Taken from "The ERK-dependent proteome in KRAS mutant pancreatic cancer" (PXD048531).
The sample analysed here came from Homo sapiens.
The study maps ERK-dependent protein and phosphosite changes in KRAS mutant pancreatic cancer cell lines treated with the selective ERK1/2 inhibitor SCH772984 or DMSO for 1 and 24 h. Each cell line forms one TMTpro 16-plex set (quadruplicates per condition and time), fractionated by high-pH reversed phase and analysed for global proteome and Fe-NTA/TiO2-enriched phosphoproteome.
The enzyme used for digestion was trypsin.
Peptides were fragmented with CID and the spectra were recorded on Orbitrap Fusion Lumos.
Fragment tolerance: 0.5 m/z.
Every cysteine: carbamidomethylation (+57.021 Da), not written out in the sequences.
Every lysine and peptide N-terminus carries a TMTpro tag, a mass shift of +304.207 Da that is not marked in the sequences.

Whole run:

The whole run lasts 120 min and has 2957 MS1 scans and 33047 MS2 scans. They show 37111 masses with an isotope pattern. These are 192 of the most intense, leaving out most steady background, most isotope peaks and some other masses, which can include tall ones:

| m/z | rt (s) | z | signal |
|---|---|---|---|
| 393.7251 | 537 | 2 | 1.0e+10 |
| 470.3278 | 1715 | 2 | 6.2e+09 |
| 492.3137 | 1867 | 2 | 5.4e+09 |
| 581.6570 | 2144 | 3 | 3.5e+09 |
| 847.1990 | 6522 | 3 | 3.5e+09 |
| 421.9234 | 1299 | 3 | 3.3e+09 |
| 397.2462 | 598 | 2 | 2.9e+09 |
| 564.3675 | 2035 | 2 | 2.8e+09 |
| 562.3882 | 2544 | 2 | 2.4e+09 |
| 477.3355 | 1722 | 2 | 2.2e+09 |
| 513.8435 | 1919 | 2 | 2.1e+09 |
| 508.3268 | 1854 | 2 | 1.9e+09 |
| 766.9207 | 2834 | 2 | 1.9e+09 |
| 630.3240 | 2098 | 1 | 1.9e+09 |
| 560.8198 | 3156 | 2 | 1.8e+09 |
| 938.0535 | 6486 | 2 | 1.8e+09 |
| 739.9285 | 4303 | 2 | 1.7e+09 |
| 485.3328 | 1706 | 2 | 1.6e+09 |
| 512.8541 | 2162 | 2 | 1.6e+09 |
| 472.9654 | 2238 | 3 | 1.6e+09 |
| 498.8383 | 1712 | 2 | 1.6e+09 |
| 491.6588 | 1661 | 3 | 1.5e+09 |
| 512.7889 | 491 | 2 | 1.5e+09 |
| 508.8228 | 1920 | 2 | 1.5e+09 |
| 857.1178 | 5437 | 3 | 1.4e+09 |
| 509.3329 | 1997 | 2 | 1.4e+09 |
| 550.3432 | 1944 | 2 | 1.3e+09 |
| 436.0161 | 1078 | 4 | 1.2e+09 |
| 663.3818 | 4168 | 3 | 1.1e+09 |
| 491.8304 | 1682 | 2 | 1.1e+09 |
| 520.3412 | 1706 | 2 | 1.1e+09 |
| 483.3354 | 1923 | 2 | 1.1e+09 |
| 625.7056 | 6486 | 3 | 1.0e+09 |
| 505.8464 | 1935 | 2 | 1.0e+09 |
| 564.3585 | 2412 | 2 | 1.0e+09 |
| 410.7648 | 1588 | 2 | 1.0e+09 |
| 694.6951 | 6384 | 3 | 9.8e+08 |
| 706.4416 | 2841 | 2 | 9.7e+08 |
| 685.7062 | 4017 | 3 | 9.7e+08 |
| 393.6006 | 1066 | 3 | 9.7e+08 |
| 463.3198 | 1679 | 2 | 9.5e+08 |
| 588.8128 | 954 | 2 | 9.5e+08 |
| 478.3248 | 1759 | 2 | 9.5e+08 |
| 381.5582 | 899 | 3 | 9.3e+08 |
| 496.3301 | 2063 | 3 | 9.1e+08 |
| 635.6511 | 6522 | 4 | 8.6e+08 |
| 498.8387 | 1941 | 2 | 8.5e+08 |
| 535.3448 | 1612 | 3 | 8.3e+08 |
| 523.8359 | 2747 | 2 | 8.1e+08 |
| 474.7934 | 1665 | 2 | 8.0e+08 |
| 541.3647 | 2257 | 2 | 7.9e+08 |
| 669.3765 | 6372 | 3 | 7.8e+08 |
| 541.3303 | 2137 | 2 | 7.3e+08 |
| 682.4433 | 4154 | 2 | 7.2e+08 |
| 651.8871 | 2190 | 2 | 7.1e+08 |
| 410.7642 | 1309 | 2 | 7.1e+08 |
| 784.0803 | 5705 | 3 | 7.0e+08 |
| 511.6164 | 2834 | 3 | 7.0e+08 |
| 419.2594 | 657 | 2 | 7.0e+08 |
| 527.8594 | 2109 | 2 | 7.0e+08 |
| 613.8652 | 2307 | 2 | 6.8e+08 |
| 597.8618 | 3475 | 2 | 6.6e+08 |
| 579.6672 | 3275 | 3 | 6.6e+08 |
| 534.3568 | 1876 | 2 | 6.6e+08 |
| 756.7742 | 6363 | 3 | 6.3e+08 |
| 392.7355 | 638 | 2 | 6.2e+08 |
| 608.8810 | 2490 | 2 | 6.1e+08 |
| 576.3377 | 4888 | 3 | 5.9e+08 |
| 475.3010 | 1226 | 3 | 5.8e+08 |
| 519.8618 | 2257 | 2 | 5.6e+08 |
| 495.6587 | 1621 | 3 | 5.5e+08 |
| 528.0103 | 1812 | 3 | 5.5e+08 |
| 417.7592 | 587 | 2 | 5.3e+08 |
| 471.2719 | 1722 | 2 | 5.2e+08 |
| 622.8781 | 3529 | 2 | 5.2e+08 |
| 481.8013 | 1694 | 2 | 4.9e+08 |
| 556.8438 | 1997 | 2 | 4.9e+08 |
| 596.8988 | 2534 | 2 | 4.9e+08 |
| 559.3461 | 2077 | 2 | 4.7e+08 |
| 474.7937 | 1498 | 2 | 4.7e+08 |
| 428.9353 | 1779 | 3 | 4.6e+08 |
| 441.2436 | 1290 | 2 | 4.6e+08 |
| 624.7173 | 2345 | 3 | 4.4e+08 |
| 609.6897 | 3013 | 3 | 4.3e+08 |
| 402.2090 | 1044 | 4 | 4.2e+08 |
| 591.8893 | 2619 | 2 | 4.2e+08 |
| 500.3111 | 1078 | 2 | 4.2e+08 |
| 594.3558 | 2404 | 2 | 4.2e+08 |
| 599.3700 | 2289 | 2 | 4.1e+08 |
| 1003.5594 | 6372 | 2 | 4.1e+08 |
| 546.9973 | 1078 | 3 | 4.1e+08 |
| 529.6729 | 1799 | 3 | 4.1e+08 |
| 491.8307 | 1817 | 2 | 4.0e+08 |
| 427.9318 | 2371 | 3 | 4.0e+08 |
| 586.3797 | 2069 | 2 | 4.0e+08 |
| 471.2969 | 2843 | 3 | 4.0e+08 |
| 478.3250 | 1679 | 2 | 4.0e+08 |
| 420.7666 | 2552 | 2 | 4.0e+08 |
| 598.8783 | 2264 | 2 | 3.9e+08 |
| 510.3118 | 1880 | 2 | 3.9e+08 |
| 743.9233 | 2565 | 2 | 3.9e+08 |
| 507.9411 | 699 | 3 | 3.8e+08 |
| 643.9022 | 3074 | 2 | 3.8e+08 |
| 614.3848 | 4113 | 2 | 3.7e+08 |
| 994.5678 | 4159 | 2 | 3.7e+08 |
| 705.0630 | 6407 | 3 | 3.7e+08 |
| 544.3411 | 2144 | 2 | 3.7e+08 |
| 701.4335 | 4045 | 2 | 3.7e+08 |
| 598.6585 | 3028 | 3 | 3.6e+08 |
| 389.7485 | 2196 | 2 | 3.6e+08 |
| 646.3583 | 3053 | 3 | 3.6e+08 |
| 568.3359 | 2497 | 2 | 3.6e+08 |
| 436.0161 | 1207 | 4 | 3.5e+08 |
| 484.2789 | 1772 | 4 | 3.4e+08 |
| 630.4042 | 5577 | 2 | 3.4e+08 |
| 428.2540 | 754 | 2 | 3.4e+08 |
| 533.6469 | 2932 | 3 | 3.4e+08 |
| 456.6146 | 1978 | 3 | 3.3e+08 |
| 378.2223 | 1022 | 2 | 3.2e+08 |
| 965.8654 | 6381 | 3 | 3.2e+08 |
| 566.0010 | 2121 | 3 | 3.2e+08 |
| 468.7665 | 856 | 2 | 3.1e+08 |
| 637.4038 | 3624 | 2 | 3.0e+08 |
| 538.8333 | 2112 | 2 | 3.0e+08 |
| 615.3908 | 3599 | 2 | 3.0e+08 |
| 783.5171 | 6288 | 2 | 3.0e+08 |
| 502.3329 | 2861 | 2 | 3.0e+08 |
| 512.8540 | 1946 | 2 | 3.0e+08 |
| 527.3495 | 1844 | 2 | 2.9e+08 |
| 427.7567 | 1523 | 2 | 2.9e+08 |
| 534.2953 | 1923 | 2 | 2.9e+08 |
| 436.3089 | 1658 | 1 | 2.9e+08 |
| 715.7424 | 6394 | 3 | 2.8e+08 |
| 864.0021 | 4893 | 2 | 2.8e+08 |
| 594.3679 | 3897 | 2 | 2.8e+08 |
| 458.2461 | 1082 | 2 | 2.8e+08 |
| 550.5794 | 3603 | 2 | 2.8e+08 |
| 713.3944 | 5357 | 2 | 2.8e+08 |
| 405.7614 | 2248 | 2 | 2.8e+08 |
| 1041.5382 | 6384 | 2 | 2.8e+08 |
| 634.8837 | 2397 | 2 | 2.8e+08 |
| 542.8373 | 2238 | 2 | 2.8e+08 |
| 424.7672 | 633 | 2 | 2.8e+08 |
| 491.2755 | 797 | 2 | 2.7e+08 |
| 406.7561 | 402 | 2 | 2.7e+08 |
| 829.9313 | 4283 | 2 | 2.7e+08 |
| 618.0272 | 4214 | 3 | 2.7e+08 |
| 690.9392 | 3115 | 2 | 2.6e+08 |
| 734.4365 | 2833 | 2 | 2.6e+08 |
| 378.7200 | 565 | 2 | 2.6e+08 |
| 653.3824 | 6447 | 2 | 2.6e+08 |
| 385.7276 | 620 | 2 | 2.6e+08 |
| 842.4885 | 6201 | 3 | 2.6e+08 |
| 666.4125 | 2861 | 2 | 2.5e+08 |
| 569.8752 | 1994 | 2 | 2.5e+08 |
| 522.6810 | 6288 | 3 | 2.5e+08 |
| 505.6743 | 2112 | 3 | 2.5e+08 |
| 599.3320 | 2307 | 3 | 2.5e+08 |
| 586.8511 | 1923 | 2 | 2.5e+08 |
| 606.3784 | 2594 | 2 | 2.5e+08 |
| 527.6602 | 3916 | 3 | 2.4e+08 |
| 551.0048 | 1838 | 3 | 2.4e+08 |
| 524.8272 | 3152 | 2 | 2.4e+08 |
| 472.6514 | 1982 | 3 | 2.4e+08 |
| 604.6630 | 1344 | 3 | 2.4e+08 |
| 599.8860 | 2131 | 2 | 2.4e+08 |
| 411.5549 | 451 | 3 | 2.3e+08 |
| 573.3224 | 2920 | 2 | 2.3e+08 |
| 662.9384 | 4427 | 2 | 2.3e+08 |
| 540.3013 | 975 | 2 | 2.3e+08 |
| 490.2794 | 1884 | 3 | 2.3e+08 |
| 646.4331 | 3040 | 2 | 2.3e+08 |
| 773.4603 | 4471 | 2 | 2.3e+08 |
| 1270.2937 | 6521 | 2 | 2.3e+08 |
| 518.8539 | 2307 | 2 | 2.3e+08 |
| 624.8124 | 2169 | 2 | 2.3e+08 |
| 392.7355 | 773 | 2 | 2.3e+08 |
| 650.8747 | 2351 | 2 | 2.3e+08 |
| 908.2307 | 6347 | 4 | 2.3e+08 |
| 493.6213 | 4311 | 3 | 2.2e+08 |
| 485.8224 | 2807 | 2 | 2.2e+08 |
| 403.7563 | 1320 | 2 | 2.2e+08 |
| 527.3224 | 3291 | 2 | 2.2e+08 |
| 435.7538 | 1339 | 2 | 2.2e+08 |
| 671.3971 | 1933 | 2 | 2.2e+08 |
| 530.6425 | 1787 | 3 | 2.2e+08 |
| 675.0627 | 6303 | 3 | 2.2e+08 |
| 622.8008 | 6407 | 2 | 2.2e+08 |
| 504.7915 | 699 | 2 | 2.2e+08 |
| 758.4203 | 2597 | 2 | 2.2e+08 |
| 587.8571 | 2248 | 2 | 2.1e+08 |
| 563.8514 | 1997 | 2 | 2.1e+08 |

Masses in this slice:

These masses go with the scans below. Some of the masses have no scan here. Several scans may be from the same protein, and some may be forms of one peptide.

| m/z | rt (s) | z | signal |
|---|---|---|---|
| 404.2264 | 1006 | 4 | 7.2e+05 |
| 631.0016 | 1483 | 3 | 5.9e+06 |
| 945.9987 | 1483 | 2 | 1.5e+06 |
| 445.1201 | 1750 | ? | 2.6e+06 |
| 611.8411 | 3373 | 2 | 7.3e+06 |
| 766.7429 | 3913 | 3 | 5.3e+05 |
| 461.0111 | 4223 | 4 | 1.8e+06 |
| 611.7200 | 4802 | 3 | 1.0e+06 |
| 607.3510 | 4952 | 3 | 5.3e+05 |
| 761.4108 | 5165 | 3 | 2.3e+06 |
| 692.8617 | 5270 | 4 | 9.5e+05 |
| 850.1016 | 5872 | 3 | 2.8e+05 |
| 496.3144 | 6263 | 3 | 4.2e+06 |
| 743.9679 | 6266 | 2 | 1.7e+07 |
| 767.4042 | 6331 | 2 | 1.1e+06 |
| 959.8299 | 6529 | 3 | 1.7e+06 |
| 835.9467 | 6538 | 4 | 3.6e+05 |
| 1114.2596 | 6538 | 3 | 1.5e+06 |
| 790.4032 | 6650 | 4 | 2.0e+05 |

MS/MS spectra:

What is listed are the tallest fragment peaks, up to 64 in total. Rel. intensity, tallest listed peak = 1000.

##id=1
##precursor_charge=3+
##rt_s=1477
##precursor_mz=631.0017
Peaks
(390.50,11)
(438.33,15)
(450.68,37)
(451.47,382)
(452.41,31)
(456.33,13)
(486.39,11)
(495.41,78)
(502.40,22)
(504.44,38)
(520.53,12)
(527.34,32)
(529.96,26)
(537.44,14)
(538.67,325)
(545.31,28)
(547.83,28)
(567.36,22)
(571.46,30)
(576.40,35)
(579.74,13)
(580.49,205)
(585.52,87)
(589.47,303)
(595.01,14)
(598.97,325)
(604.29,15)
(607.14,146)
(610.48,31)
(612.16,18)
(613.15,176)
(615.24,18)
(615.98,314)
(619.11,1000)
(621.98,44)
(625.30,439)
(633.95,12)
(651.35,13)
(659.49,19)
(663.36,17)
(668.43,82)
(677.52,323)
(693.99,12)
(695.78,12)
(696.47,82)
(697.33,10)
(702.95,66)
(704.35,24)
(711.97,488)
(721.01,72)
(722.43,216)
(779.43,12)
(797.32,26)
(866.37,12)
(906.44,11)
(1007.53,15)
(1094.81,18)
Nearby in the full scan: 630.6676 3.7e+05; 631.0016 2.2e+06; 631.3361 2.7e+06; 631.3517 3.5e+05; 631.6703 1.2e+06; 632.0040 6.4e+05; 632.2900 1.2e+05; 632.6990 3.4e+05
Likeliest peptide: SDGSAPSTSTASSK 99%
Protein: RNA-binding protein 15 (RBM15, Q96T37)
Assigned peaks: y1 (451.47); y4 (696.47); y9²⁺ (585.52); b5 (722.43); b8²⁺ (504.44); b9²⁺ (547.83); b12²⁺ (677.52); b13²⁺ (721.01); y9-H2O²⁺ (576.40); b5-H2O (704.35); b8-H2O²⁺ (495.41); b10-H2O²⁺ (589.47); b12-H2O²⁺ (668.43); b13-H2O²⁺ (711.97); y2 or b9-H2O²⁺ (538.67); y1 isotope (452.41); y4 isotope (697.33)

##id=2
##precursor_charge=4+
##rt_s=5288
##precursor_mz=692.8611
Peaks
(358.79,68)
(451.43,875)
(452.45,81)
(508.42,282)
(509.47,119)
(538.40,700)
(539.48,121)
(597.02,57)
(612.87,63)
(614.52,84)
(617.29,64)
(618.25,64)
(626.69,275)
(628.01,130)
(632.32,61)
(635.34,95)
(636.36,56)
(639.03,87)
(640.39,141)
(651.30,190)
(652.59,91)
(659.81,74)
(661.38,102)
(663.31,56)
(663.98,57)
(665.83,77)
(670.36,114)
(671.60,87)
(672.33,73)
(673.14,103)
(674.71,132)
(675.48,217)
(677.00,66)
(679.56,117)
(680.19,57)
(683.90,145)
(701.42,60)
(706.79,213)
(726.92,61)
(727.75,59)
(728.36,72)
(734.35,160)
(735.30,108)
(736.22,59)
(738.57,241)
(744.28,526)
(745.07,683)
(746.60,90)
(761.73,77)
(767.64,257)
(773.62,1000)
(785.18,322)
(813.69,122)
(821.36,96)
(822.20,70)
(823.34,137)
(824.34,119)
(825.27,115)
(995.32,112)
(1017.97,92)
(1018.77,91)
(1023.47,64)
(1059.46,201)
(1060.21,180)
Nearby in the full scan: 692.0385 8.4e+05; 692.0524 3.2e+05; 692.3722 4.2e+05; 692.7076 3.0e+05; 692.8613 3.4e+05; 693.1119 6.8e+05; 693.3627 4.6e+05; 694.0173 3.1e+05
Likeliest peptide: QTTVSN[+0.9840]SQQAYQEAFEISK 75%; alternatively Q[+0.9840]TTVSNSQQAYQEAFEISK 10%; alternatively anything else 15%
Same sequence; the site is what is uncertain.
Protein: 14-3-3 protein beta/alpha (YWHAB, P31946)
Assigned peaks (first sequence): y1 (451.43); y2 (538.40); y3 (651.30); y10²⁺ (745.07); y15²⁺ (1017.97); b3 (635.34); b4 (734.35); b7 (1023.47); b9²⁺ (640.39); b16²⁺ (1059.46); b3-H2O (617.29); b5 or b12²⁺ (821.36); y1 isotope (452.45); y2 isotope (539.48)

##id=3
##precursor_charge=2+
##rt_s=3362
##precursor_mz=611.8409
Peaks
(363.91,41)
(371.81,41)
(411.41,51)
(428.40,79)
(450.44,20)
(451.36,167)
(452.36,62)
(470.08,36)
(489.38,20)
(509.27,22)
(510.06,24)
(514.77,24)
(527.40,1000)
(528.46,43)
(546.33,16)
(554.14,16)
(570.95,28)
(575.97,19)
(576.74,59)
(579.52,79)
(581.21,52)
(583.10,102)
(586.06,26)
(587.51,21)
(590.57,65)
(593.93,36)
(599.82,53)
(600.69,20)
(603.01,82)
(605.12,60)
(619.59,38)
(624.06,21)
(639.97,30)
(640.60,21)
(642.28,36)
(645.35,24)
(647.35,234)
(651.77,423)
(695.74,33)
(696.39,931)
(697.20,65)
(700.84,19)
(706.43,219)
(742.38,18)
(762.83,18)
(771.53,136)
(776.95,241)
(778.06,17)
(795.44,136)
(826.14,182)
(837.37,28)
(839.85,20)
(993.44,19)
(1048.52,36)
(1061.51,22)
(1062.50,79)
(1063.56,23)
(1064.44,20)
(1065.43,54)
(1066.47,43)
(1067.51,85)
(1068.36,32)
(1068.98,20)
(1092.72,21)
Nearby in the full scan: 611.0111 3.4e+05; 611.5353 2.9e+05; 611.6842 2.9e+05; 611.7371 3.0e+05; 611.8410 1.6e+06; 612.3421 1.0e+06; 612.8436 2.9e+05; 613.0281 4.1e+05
Likeliest peptide: FEDVPGVR 99%
Protein: Anion exchange protein 2 (SLC4A2, P04920)
Assigned peaks: y4 (428.40); y5 (527.40); y7 (771.53); b1 (452.36); b3 (696.39); b4 (795.44); prec-H2O²⁺ (603.01); y5 isotope (528.46); b3 isotope (697.20)

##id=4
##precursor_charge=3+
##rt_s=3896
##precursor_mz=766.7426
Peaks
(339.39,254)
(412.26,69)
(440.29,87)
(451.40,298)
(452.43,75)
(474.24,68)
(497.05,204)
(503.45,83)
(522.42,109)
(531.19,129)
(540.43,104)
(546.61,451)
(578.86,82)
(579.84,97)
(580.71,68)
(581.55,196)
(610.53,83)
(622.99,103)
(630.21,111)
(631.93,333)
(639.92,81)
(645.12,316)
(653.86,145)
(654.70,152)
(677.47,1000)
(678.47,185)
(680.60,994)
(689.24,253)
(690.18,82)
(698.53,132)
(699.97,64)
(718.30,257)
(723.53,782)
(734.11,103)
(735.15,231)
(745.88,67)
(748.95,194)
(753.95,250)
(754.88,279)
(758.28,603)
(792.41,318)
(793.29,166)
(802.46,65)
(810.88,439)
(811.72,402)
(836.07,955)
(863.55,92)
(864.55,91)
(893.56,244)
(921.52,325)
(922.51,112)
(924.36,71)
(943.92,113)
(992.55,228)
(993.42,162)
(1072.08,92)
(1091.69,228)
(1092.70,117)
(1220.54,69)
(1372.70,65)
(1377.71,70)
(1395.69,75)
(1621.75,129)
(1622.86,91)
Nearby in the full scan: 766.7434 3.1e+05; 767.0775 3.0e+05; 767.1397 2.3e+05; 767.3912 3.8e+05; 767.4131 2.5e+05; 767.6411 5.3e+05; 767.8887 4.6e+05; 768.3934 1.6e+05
Likeliest peptide: EM[+15.9949]GQLIVQSAEDPEK 99%
Protein: DENN domain-containing protein 10 (DENND10, Q8TCE6) (or a close relative)
Assigned peaks: y1 (451.40); y3 (677.47); y3²⁺ (339.39); y4 (792.41); y5 (921.52); y7²⁺ (540.43); b5²⁺ (440.29); b7 (1091.69); b7²⁺ (546.61); b8²⁺ (610.53); b10 (1377.71); b11²⁺ (753.95); b12 (1621.75); b10-H2O²⁺ (680.60); b12-H2O²⁺ (802.46); y6²⁺ or b6²⁺ (497.05); b9-H2O²⁺ or y9-H2O²⁺ (645.12); y9²⁺ or b9²⁺ (653.86); y6 or b6 (992.55); y1 isotope (452.43); y3 isotope (678.47); y4 isotope (793.29); y5 isotope (922.51); b7 isotope (1092.70); b12 isotope (1622.86)

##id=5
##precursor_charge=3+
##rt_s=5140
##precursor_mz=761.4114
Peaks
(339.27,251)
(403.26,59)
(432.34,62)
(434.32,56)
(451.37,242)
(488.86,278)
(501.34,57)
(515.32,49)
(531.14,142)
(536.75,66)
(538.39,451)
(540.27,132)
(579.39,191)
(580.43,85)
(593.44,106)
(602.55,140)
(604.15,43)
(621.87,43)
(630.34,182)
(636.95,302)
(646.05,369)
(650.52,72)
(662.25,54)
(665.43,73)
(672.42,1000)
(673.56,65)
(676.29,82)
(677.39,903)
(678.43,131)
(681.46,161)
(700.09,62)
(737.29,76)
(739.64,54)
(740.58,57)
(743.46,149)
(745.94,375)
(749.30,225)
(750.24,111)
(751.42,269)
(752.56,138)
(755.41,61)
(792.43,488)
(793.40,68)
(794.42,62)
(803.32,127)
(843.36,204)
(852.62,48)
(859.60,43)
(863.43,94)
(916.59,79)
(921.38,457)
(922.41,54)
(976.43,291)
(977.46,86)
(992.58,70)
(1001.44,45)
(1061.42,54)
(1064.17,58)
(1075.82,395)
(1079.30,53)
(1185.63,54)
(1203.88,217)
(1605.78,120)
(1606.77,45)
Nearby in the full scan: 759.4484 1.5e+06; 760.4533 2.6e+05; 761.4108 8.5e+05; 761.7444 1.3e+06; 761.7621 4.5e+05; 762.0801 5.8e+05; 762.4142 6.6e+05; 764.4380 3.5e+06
Against scan 4, the neutral mass is about 15.99 Da lighter. Recurring here: that scan's y1, y3, y3²⁺, y4, y5 and y7²⁺. Moved by the same mass, divided by the ion's charge: that scan's b7 to 1075.82, b7²⁺ to 538.39, b8²⁺ to 602.55, b11²⁺ to 745.94, b12 to 1605.78.
Likeliest peptide: EMGQLIVQSAEDPEK 99%
Protein: DENN domain-containing protein 10 (DENND10, Q8TCE6) (or a close relative)
Assigned peaks: y1 (451.37); y3 (677.39); y3²⁺ (339.27); y4 (792.43); y5 (921.38); y6 (992.58); y7²⁺ (540.27); y13²⁺ (859.60); b5 (863.43); b6 (976.43); b6²⁺ (488.86); b7 (1075.82); b7²⁺ (538.39); b8 (1203.88); b8²⁺ (602.55); b9²⁺ (646.05); b10²⁺ (681.46); b11²⁺ (745.94); b12 (1605.78); b12²⁺ (803.32); b8-H2O (1185.63); b8-H2O²⁺ (593.44); b9-H2O²⁺ (636.95); b10-H2O²⁺ (672.42); prec-H2O³⁺ (755.41); y3 isotope (678.43); y4 isotope (793.40); y5 isotope (922.41); b6 isotope (977.46); b12 isotope (1606.77)

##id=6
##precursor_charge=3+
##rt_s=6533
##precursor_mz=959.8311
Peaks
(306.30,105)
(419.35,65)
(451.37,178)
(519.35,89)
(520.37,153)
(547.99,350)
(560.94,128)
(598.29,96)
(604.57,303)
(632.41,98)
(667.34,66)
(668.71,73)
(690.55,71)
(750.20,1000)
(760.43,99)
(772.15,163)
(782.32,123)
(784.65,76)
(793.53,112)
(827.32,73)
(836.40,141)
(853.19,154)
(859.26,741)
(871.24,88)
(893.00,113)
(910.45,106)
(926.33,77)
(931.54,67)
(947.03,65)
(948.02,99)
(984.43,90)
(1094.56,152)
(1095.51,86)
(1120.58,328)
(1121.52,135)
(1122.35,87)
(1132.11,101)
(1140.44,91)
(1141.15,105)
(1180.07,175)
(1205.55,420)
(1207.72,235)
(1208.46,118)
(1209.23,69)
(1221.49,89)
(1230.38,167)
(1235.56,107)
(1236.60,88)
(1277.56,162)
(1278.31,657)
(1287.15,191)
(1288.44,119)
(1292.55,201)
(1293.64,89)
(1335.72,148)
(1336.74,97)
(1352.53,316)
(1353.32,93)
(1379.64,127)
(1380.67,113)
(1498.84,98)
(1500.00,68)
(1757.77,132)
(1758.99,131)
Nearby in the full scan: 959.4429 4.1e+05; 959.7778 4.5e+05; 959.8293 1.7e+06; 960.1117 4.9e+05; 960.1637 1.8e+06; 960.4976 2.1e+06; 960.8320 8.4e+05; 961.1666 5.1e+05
Likeliest peptide: TILQGNYIQYSGDPLQDFTLMR 99%
Protein: CCAAT/enhancer-binding protein zeta (CEBPZ, Q03701)
Assigned peaks: y3 (419.35); y4 (520.37); y5 (667.34); y6 (782.32); y7 (910.45); y9 (1120.58); y9²⁺ (560.94); y10 (1235.56); y11 (1292.55); y12 (1379.64); y12²⁺ (690.55); y13²⁺ (772.15); b2 (519.35); b3 (632.41); b4 (760.43); b6 (931.54); b7 (1094.56); b7²⁺ (547.99); b8 (1207.72); b9 (1335.72); b10 (1498.84); b10²⁺ (750.20); b11²⁺ (793.53); b13 (1757.77); b15²⁺ (984.43); b19²⁺ (1230.38); b20²⁺ (1287.15); b21²⁺ (1352.53); b11-H2O²⁺ (784.65); b20-H2O²⁺ (1277.56); b8²⁺ or a3 (604.57); y20²⁺ or b18²⁺ (1180.07); b7 isotope (1095.51); y9 isotope (1121.52); y11 isotope (1293.64); b9 isotope (1336.74); y12 isotope (1380.67); b10 isotope (1500.00)

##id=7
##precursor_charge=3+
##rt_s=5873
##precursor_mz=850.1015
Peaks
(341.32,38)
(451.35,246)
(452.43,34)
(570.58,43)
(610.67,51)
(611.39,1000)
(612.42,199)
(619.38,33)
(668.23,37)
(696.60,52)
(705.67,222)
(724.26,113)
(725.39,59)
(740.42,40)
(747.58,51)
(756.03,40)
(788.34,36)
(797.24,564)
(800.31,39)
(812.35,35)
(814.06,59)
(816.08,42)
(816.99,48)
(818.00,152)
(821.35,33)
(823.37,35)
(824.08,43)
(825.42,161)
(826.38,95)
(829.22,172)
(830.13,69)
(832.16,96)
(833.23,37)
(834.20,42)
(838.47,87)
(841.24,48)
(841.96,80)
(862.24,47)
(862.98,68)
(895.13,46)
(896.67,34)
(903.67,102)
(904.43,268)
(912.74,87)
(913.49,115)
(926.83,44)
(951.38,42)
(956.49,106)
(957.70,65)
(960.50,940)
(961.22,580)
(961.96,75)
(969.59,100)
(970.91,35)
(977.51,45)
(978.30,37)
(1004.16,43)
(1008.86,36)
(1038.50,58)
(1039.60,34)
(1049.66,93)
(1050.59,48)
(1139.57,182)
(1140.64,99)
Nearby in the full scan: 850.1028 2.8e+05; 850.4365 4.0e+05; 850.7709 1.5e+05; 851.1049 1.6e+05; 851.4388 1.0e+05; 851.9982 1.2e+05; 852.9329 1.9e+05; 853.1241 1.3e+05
Likeliest peptide: NISQCMTPDQLMTLCK 99%
Protein: HEAT repeat-containing protein 3 (HEATR3, Q7Z4Q2)
Assigned peaks: y1 (451.35); y2 (611.39); y4 (825.42); y5 (956.49); y9²⁺ (705.67); y10²⁺ (756.03); y11²⁺ (821.35); b3 (619.38); b6 (1038.50); b7 (1139.57); b10²⁺ (740.42); b11²⁺ (797.24); b13²⁺ (912.74); b14²⁺ (969.59); b15²⁺ (1049.66); b14-H2O²⁺ (960.50); y1 isotope (452.43); y2 isotope (612.42); y4 isotope (826.38); b6 isotope (1039.60); b7 isotope (1140.64)

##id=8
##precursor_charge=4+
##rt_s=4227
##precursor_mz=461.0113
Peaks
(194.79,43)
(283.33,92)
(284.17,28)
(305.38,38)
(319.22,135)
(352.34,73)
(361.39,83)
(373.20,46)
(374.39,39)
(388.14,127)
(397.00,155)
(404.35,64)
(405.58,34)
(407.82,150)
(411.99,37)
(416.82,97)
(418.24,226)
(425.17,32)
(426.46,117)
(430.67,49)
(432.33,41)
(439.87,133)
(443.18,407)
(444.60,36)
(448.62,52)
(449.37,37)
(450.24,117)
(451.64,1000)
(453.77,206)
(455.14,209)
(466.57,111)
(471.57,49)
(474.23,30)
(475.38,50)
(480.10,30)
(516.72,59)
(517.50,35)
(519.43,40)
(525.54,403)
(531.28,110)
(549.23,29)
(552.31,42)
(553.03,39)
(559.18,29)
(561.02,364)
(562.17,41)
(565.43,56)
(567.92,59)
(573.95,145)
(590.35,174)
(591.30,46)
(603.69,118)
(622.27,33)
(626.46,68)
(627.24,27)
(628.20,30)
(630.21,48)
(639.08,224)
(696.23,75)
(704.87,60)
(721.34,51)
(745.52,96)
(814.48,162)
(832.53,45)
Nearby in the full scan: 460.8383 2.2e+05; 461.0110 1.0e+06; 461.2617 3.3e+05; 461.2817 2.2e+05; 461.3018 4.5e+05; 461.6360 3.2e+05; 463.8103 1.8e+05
Likeliest peptide: VADMALHYANK 99%
Protein: T-complex protein 1 subunit theta (CCT8, P50990)
Assigned peaks: y1 (451.64); y2 (565.43); y2²⁺ (283.33); y6²⁺ (525.54); y7²⁺ (561.02); y8²⁺ (626.46); y8³⁺ (418.24); b1 (404.35); b2 (475.38); b3 (590.35); b4 (721.34); b4²⁺ (361.39); b5²⁺ (397.00); b8²⁺ (603.69); b9²⁺ (639.08); b3 isotope (591.30)

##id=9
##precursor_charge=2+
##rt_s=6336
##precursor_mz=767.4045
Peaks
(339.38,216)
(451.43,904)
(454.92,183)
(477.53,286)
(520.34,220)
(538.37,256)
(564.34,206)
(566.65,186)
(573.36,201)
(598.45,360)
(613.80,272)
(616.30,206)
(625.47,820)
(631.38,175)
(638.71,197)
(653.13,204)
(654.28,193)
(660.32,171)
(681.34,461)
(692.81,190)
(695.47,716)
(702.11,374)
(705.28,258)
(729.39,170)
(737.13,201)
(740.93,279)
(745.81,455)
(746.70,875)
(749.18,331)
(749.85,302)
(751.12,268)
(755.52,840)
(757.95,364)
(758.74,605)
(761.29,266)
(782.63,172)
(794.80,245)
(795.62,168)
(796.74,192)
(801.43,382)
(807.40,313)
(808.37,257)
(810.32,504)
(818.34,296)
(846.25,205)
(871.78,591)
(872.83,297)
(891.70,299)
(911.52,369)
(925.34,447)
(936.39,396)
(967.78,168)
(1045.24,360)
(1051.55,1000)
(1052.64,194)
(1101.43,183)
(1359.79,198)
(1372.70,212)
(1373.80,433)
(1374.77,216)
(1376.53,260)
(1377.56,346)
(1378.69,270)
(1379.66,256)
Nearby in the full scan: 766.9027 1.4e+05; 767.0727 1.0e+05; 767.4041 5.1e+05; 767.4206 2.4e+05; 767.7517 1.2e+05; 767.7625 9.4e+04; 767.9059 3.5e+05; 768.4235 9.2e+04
Likeliest peptide: QNIFEFFER 90%
Protein: CCAAT/enhancer-binding protein zeta (CEBPZ, Q03701)
Assigned peaks: y3 (451.43); y4 (598.45); y8 (1101.43); b3 (660.32); b4 (807.40); b5 (936.39); b8 (1359.79); prec-H2O²⁺ (758.74)

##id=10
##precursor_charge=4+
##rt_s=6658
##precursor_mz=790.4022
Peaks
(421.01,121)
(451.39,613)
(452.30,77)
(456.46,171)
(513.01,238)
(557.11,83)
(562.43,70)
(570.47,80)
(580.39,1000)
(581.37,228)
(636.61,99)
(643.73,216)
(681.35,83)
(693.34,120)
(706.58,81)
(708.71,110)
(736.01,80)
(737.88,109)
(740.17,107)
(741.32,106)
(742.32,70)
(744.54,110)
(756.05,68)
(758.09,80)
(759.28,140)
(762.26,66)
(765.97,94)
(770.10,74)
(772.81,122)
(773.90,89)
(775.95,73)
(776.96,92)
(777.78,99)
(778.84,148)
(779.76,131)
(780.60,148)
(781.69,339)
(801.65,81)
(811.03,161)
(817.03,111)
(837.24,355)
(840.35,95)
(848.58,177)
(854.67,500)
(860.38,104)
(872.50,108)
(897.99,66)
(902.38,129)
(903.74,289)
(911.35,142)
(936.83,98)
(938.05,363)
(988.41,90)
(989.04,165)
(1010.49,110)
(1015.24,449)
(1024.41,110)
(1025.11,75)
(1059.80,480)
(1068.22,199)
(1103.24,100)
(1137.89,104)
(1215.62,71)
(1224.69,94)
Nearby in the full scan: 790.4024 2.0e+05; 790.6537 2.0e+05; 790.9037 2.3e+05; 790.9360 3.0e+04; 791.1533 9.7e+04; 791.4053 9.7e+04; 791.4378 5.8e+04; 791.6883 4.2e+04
Likeliest peptide: LCYVALDFEQEMATAASSSSLEK 99%
Protein: Actin, cytoplasmic 2 (ACTG1, P63261) (or a close relative)
Assigned peaks: y1 (451.39); y2 (580.39); y3 (693.34); y4 (780.60); y8²⁺ (557.11); y14²⁺ (872.50); y16²⁺ (1010.49); y17²⁺ (1068.22); b4 (840.35); b5 (911.35); b11²⁺ (837.24); b12²⁺ (902.38); b13²⁺ (938.05); b16²⁺ (1059.80); b17²⁺ (1103.24); y2-H2O (562.43); b15-H2O²⁺ (1015.24); y1 isotope (452.30); y2 isotope (581.37)

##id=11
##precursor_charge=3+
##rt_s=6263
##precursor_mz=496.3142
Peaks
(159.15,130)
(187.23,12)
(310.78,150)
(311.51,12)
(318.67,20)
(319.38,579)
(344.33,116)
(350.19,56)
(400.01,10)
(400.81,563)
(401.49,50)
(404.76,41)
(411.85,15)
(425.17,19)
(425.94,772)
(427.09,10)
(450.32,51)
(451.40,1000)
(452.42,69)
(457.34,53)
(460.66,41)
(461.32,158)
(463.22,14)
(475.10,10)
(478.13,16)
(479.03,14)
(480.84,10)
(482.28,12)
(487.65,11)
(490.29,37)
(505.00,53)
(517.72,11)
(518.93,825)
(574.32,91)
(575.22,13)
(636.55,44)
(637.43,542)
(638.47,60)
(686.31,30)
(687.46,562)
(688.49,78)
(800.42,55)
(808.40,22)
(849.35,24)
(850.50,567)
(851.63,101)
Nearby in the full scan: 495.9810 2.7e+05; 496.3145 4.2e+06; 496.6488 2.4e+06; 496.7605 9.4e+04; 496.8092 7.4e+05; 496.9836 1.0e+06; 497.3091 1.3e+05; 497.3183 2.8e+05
Likeliest peptide: LGVLYWK 99%
Protein: Acireductone dioxygenase (ADI1, Q9BV57)
Assigned peaks: y1 (451.40); y2 (637.43); y2²⁺ (319.38); y3 (800.42); y3²⁺ (400.81); b3 (574.32); b4 (687.46); b4²⁺ (344.33); b5 (850.50); b5²⁺ (425.94); b6²⁺ (518.93); prec-H2O³⁺ (490.29); imm. W (159.15); y1 isotope (452.42); b3 isotope (575.22); y2 isotope (638.47); b4 isotope (688.49); b5 isotope (851.63)

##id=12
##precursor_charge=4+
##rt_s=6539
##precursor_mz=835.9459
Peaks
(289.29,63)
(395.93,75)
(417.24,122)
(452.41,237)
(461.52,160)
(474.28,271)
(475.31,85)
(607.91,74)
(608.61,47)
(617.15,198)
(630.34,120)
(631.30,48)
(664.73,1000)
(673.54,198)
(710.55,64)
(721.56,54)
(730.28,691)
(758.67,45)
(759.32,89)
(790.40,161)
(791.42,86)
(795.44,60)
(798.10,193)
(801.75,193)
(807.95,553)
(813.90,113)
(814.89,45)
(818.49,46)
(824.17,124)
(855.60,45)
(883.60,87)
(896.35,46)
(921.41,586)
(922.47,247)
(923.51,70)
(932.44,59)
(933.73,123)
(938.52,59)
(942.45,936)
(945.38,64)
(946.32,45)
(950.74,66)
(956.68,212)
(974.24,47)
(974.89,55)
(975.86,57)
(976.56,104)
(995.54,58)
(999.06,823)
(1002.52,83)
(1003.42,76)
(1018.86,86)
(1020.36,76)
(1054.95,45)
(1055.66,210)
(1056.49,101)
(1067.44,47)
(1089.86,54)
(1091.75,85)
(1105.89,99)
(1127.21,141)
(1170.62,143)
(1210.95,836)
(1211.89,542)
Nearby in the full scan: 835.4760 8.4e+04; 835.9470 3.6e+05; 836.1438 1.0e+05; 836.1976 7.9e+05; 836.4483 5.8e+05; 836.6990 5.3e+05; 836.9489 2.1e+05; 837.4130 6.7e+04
Likeliest peptide: SSLESIPLTLLPAAAAAGAAAASGGEEGVGGAGGR 90%
Protein: Exocyst complex component 8 (EXOC8, Q8IYI6)
Assigned peaks: y3 (289.29); y5 (417.24); y6 (474.28); y8 (630.34); y9 (759.32); y11 (945.38); y12 (1002.52); y24²⁺ (942.45); y27²⁺ (1105.89); y29²⁺ (1210.95); b4 (721.56); b6 (921.41); b6²⁺ (461.52); b10²⁺ (673.54); b23²⁺ (1170.62); b5-H2O (790.40); y6 isotope (475.31); y8 isotope (631.30); b5-H2O isotope (791.42); b6 isotope (922.47); y11 isotope (946.32)

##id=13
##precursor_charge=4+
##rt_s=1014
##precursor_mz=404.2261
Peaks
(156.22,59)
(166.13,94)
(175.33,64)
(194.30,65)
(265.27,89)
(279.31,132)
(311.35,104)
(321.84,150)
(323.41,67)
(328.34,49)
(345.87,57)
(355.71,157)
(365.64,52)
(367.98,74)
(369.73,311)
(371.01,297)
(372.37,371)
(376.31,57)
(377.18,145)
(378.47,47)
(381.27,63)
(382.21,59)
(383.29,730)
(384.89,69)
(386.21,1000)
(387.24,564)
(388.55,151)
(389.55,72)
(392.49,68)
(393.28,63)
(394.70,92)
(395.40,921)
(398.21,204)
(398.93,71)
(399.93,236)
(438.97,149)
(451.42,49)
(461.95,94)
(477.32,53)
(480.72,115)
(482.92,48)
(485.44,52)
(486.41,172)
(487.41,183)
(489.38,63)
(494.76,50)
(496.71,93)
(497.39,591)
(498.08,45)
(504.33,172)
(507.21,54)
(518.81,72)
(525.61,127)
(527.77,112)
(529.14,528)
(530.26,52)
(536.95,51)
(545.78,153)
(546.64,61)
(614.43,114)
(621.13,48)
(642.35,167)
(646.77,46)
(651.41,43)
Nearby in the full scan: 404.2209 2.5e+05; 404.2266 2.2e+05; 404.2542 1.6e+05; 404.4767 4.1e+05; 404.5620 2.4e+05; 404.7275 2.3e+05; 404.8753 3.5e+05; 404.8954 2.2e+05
Likeliest peptide: AGAPHALAPHPDR 99%
Protein: Ubiquitin carboxyl-terminal hydrolase 42 (USP42, Q9H9J4)
Assigned peaks: y5²⁺ (311.35); y8²⁺ (438.97); y10³⁺ (371.01); b1 (376.31); b3 (504.33); b5²⁺ (369.73); b7²⁺ (461.95); b8²⁺ (497.39); b9²⁺ (545.78); b10²⁺ (614.43); prec-H2O⁴⁺ (399.93)

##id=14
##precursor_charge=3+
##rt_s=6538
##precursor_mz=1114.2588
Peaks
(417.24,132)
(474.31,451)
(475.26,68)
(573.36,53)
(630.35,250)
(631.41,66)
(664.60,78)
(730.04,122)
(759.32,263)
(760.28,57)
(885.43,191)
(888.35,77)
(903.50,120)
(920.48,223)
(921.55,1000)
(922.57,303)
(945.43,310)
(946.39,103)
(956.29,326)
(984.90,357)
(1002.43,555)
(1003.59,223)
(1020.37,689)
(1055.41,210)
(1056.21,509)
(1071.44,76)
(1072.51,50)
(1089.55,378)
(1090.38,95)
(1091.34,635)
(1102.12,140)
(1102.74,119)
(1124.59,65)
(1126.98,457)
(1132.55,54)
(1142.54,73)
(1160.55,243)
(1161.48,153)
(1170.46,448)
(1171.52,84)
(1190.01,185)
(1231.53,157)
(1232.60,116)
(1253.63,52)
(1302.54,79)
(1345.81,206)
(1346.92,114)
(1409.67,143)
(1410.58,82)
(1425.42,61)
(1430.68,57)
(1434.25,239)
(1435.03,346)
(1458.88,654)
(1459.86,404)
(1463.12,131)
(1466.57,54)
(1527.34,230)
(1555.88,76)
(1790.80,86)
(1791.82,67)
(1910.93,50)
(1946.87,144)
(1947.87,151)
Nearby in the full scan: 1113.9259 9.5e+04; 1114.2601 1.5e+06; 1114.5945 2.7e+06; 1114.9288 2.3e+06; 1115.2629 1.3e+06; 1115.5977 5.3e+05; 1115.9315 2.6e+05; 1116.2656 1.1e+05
Same neutral mass as scan 12, at another charge and at about the same time. The peaks in common include that scan's b6, b23²⁺, y5, y6, y8, y9, y11 and y12.
Likeliest peptide: SSLESIPLTLLPAAAAAGAAAASGGEEGVGGAGGR 99%
Protein: Exocyst complex component 8 (EXOC8, Q8IYI6)
Assigned peaks: y5 (417.24); y6 (474.31); y7 (573.36); y8 (630.35); y9 (759.32); y10 (888.35); y11 (945.43); y12 (1002.43); y13 (1089.55); y14 (1160.55); y15 (1231.53); y16 (1302.54); y18 (1430.68); b6 (921.55); b10 (1345.81); b11 (1458.88); b11²⁺ (730.04); b17²⁺ (956.29); b18²⁺ (984.90); b19²⁺ (1020.37); b21²⁺ (1091.34); b22²⁺ (1126.98); b23²⁺ (1170.46); b29²⁺ (1434.25); b30²⁺ (1463.12); y13-H2O (1071.44); y14-H2O (1142.54); b6-H2O (903.50); b29-H2O²⁺ (1425.42); y26²⁺ or b20²⁺ (1055.41); y6 isotope (475.26); y8 isotope (631.41); y9 isotope (760.28); b6 isotope (922.57); y11 isotope (946.39); y12 isotope (1003.59); y13 isotope (1090.38); y14 isotope (1161.48); y15 isotope (1232.60); b10 isotope (1346.92); b11 isotope (1459.86)

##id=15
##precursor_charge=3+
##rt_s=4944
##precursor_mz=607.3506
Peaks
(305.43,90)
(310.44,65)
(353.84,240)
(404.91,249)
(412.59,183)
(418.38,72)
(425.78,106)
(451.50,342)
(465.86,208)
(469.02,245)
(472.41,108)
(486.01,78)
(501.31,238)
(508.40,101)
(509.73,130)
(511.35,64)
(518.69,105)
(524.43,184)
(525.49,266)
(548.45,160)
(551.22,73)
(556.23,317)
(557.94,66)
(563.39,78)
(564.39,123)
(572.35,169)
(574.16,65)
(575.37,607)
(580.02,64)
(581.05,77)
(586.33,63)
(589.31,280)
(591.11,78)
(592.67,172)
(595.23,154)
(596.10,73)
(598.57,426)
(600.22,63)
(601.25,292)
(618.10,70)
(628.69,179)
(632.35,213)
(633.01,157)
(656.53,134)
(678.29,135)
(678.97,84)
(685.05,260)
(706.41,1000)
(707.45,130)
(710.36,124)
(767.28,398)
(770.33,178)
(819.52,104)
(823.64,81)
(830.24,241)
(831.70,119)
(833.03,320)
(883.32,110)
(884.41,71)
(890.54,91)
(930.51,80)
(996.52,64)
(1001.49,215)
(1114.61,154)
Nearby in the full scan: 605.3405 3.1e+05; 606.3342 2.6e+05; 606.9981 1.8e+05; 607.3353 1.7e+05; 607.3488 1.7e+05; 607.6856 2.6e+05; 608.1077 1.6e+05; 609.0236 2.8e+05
Likeliest peptide: IYEGYALPHAILR 99%
Protein: Actin, cytoplasmic 2 (ACTG1, P63261) (or a close relative)
Assigned peaks: y4 (472.41); y5²⁺ (305.43); y6 (706.41); y6²⁺ (353.84); y7 (819.52); y8 (890.54); y10²⁺ (556.23); b1 (418.38); b5 (930.51); b6 (1001.49); b6²⁺ (501.31); b7 (1114.61); b7²⁺ (557.94); b12²⁺ (823.64); b2-H2O (563.39); b3 or b10²⁺ (710.36); b4 or b11²⁺ (767.28); y6 isotope (707.45)

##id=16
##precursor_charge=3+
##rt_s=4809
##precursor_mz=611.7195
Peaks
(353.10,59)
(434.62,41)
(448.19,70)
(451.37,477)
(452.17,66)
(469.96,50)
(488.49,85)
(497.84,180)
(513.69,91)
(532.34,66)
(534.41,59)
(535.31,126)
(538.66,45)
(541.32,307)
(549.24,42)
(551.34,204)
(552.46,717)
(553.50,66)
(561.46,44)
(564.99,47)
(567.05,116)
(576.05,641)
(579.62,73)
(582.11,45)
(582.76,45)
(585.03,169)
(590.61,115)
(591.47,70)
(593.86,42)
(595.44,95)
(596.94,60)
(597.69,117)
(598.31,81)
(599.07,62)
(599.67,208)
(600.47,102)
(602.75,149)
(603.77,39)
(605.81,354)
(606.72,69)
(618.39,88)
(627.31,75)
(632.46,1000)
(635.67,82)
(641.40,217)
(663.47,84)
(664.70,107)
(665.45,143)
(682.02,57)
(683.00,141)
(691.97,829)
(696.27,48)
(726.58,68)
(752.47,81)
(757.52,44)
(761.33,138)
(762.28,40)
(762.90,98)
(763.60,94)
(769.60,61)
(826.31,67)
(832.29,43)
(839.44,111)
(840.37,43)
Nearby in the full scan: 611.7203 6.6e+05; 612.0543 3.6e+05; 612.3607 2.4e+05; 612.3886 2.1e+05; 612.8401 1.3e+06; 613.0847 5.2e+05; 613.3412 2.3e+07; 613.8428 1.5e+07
Likeliest peptide: VHQLLVSSLTK 99%
Protein: HEAT repeat-containing protein 5A (HEATR5A, Q86XA9)
Assigned peaks: y1 (451.37); y2 (552.46); y3 (665.45); y4 (752.47); y5 (839.44); y6²⁺ (469.96); b6²⁺ (497.84); b8²⁺ (585.03); b10²⁺ (691.97); y2-NH3 (535.31); b8-H2O²⁺ (576.05); b9-H2O²⁺ (632.46); b10-H2O²⁺ (683.00); b2 or b7²⁺ (541.32); a3 or b9²⁺ (641.40); prec-H2O³⁺ (605.81); y2 isotope (553.50); y5 isotope (840.37)

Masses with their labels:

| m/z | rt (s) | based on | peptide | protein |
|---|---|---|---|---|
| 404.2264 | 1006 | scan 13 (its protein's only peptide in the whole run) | AGAPHALAPHPDR | USP42 (rests on one peptide) |
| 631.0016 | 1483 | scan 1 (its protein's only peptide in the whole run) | SDGSAPSTSTASSK | RBM15 (rests on one peptide) |
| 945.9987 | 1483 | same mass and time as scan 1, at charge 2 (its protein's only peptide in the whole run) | SDGSAPSTSTASSK | RBM15 (rests on one peptide) |
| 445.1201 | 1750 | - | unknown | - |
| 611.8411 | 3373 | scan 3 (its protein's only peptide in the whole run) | FEDVPGVR | SLC4A2 (rests on one peptide) |
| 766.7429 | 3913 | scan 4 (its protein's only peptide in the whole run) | EM[+15.9949]GQLIVQSAEDPEK | DENND10 (or a close relative) (rests on one peptide) |
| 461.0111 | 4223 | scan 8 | VADMALHYANK | CCT8 |
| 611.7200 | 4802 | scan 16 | VHQLLVSSLTK | HEATR5A |
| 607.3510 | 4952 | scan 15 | IYEGYALPHAILR | ACTG1 (or a close relative) |
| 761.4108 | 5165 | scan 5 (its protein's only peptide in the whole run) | EMGQLIVQSAEDPEK | DENND10 (or a close relative) (rests on one peptide) |
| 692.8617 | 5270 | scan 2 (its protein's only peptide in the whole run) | QTTVSN[+0.9840]SQQAYQEAFEISK (site uncertain) | YWHAB (rests on one peptide) |
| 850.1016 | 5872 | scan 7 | NISQCMTPDQLMTLCK | HEATR3 |
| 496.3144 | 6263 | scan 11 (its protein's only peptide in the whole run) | LGVLYWK | ADI1 (rests on one peptide) |
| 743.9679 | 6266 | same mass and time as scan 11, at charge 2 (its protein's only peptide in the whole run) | LGVLYWK | ADI1 (rests on one peptide) |
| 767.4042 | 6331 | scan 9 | QNIFEFFER | CEBPZ |
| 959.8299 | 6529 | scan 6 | TILQGNYIQYSGDPLQDFTLMR | CEBPZ |
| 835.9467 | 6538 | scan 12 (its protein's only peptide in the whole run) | SSLESIPLTLLPAAAAAGAAAASGGEEGVGGAGGR | EXOC8 (rests on one peptide) |
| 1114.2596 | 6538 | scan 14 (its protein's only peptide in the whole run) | SSLESIPLTLLPAAAAAGAAAASGGEEGVGGAGGR | EXOC8 (rests on one peptide) |
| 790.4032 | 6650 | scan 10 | LCYVALDFEQEMATAASSSSLEK | ACTG1 (or a close relative) |

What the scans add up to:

- Scans 6 and 9: 2 peptides of CCAAT/enhancer-binding protein zeta (CEBPZ, Q03701). These scans cover residues 164-172 and 733-754 of its 1054 residues.
- Scans 10 and 15: 2 peptides of Actin, cytoplasmic 2 (ACTG1, P63261). These scans cover residues 165-177 and 216-238 of its 375 residues. Each could also come from a close relative.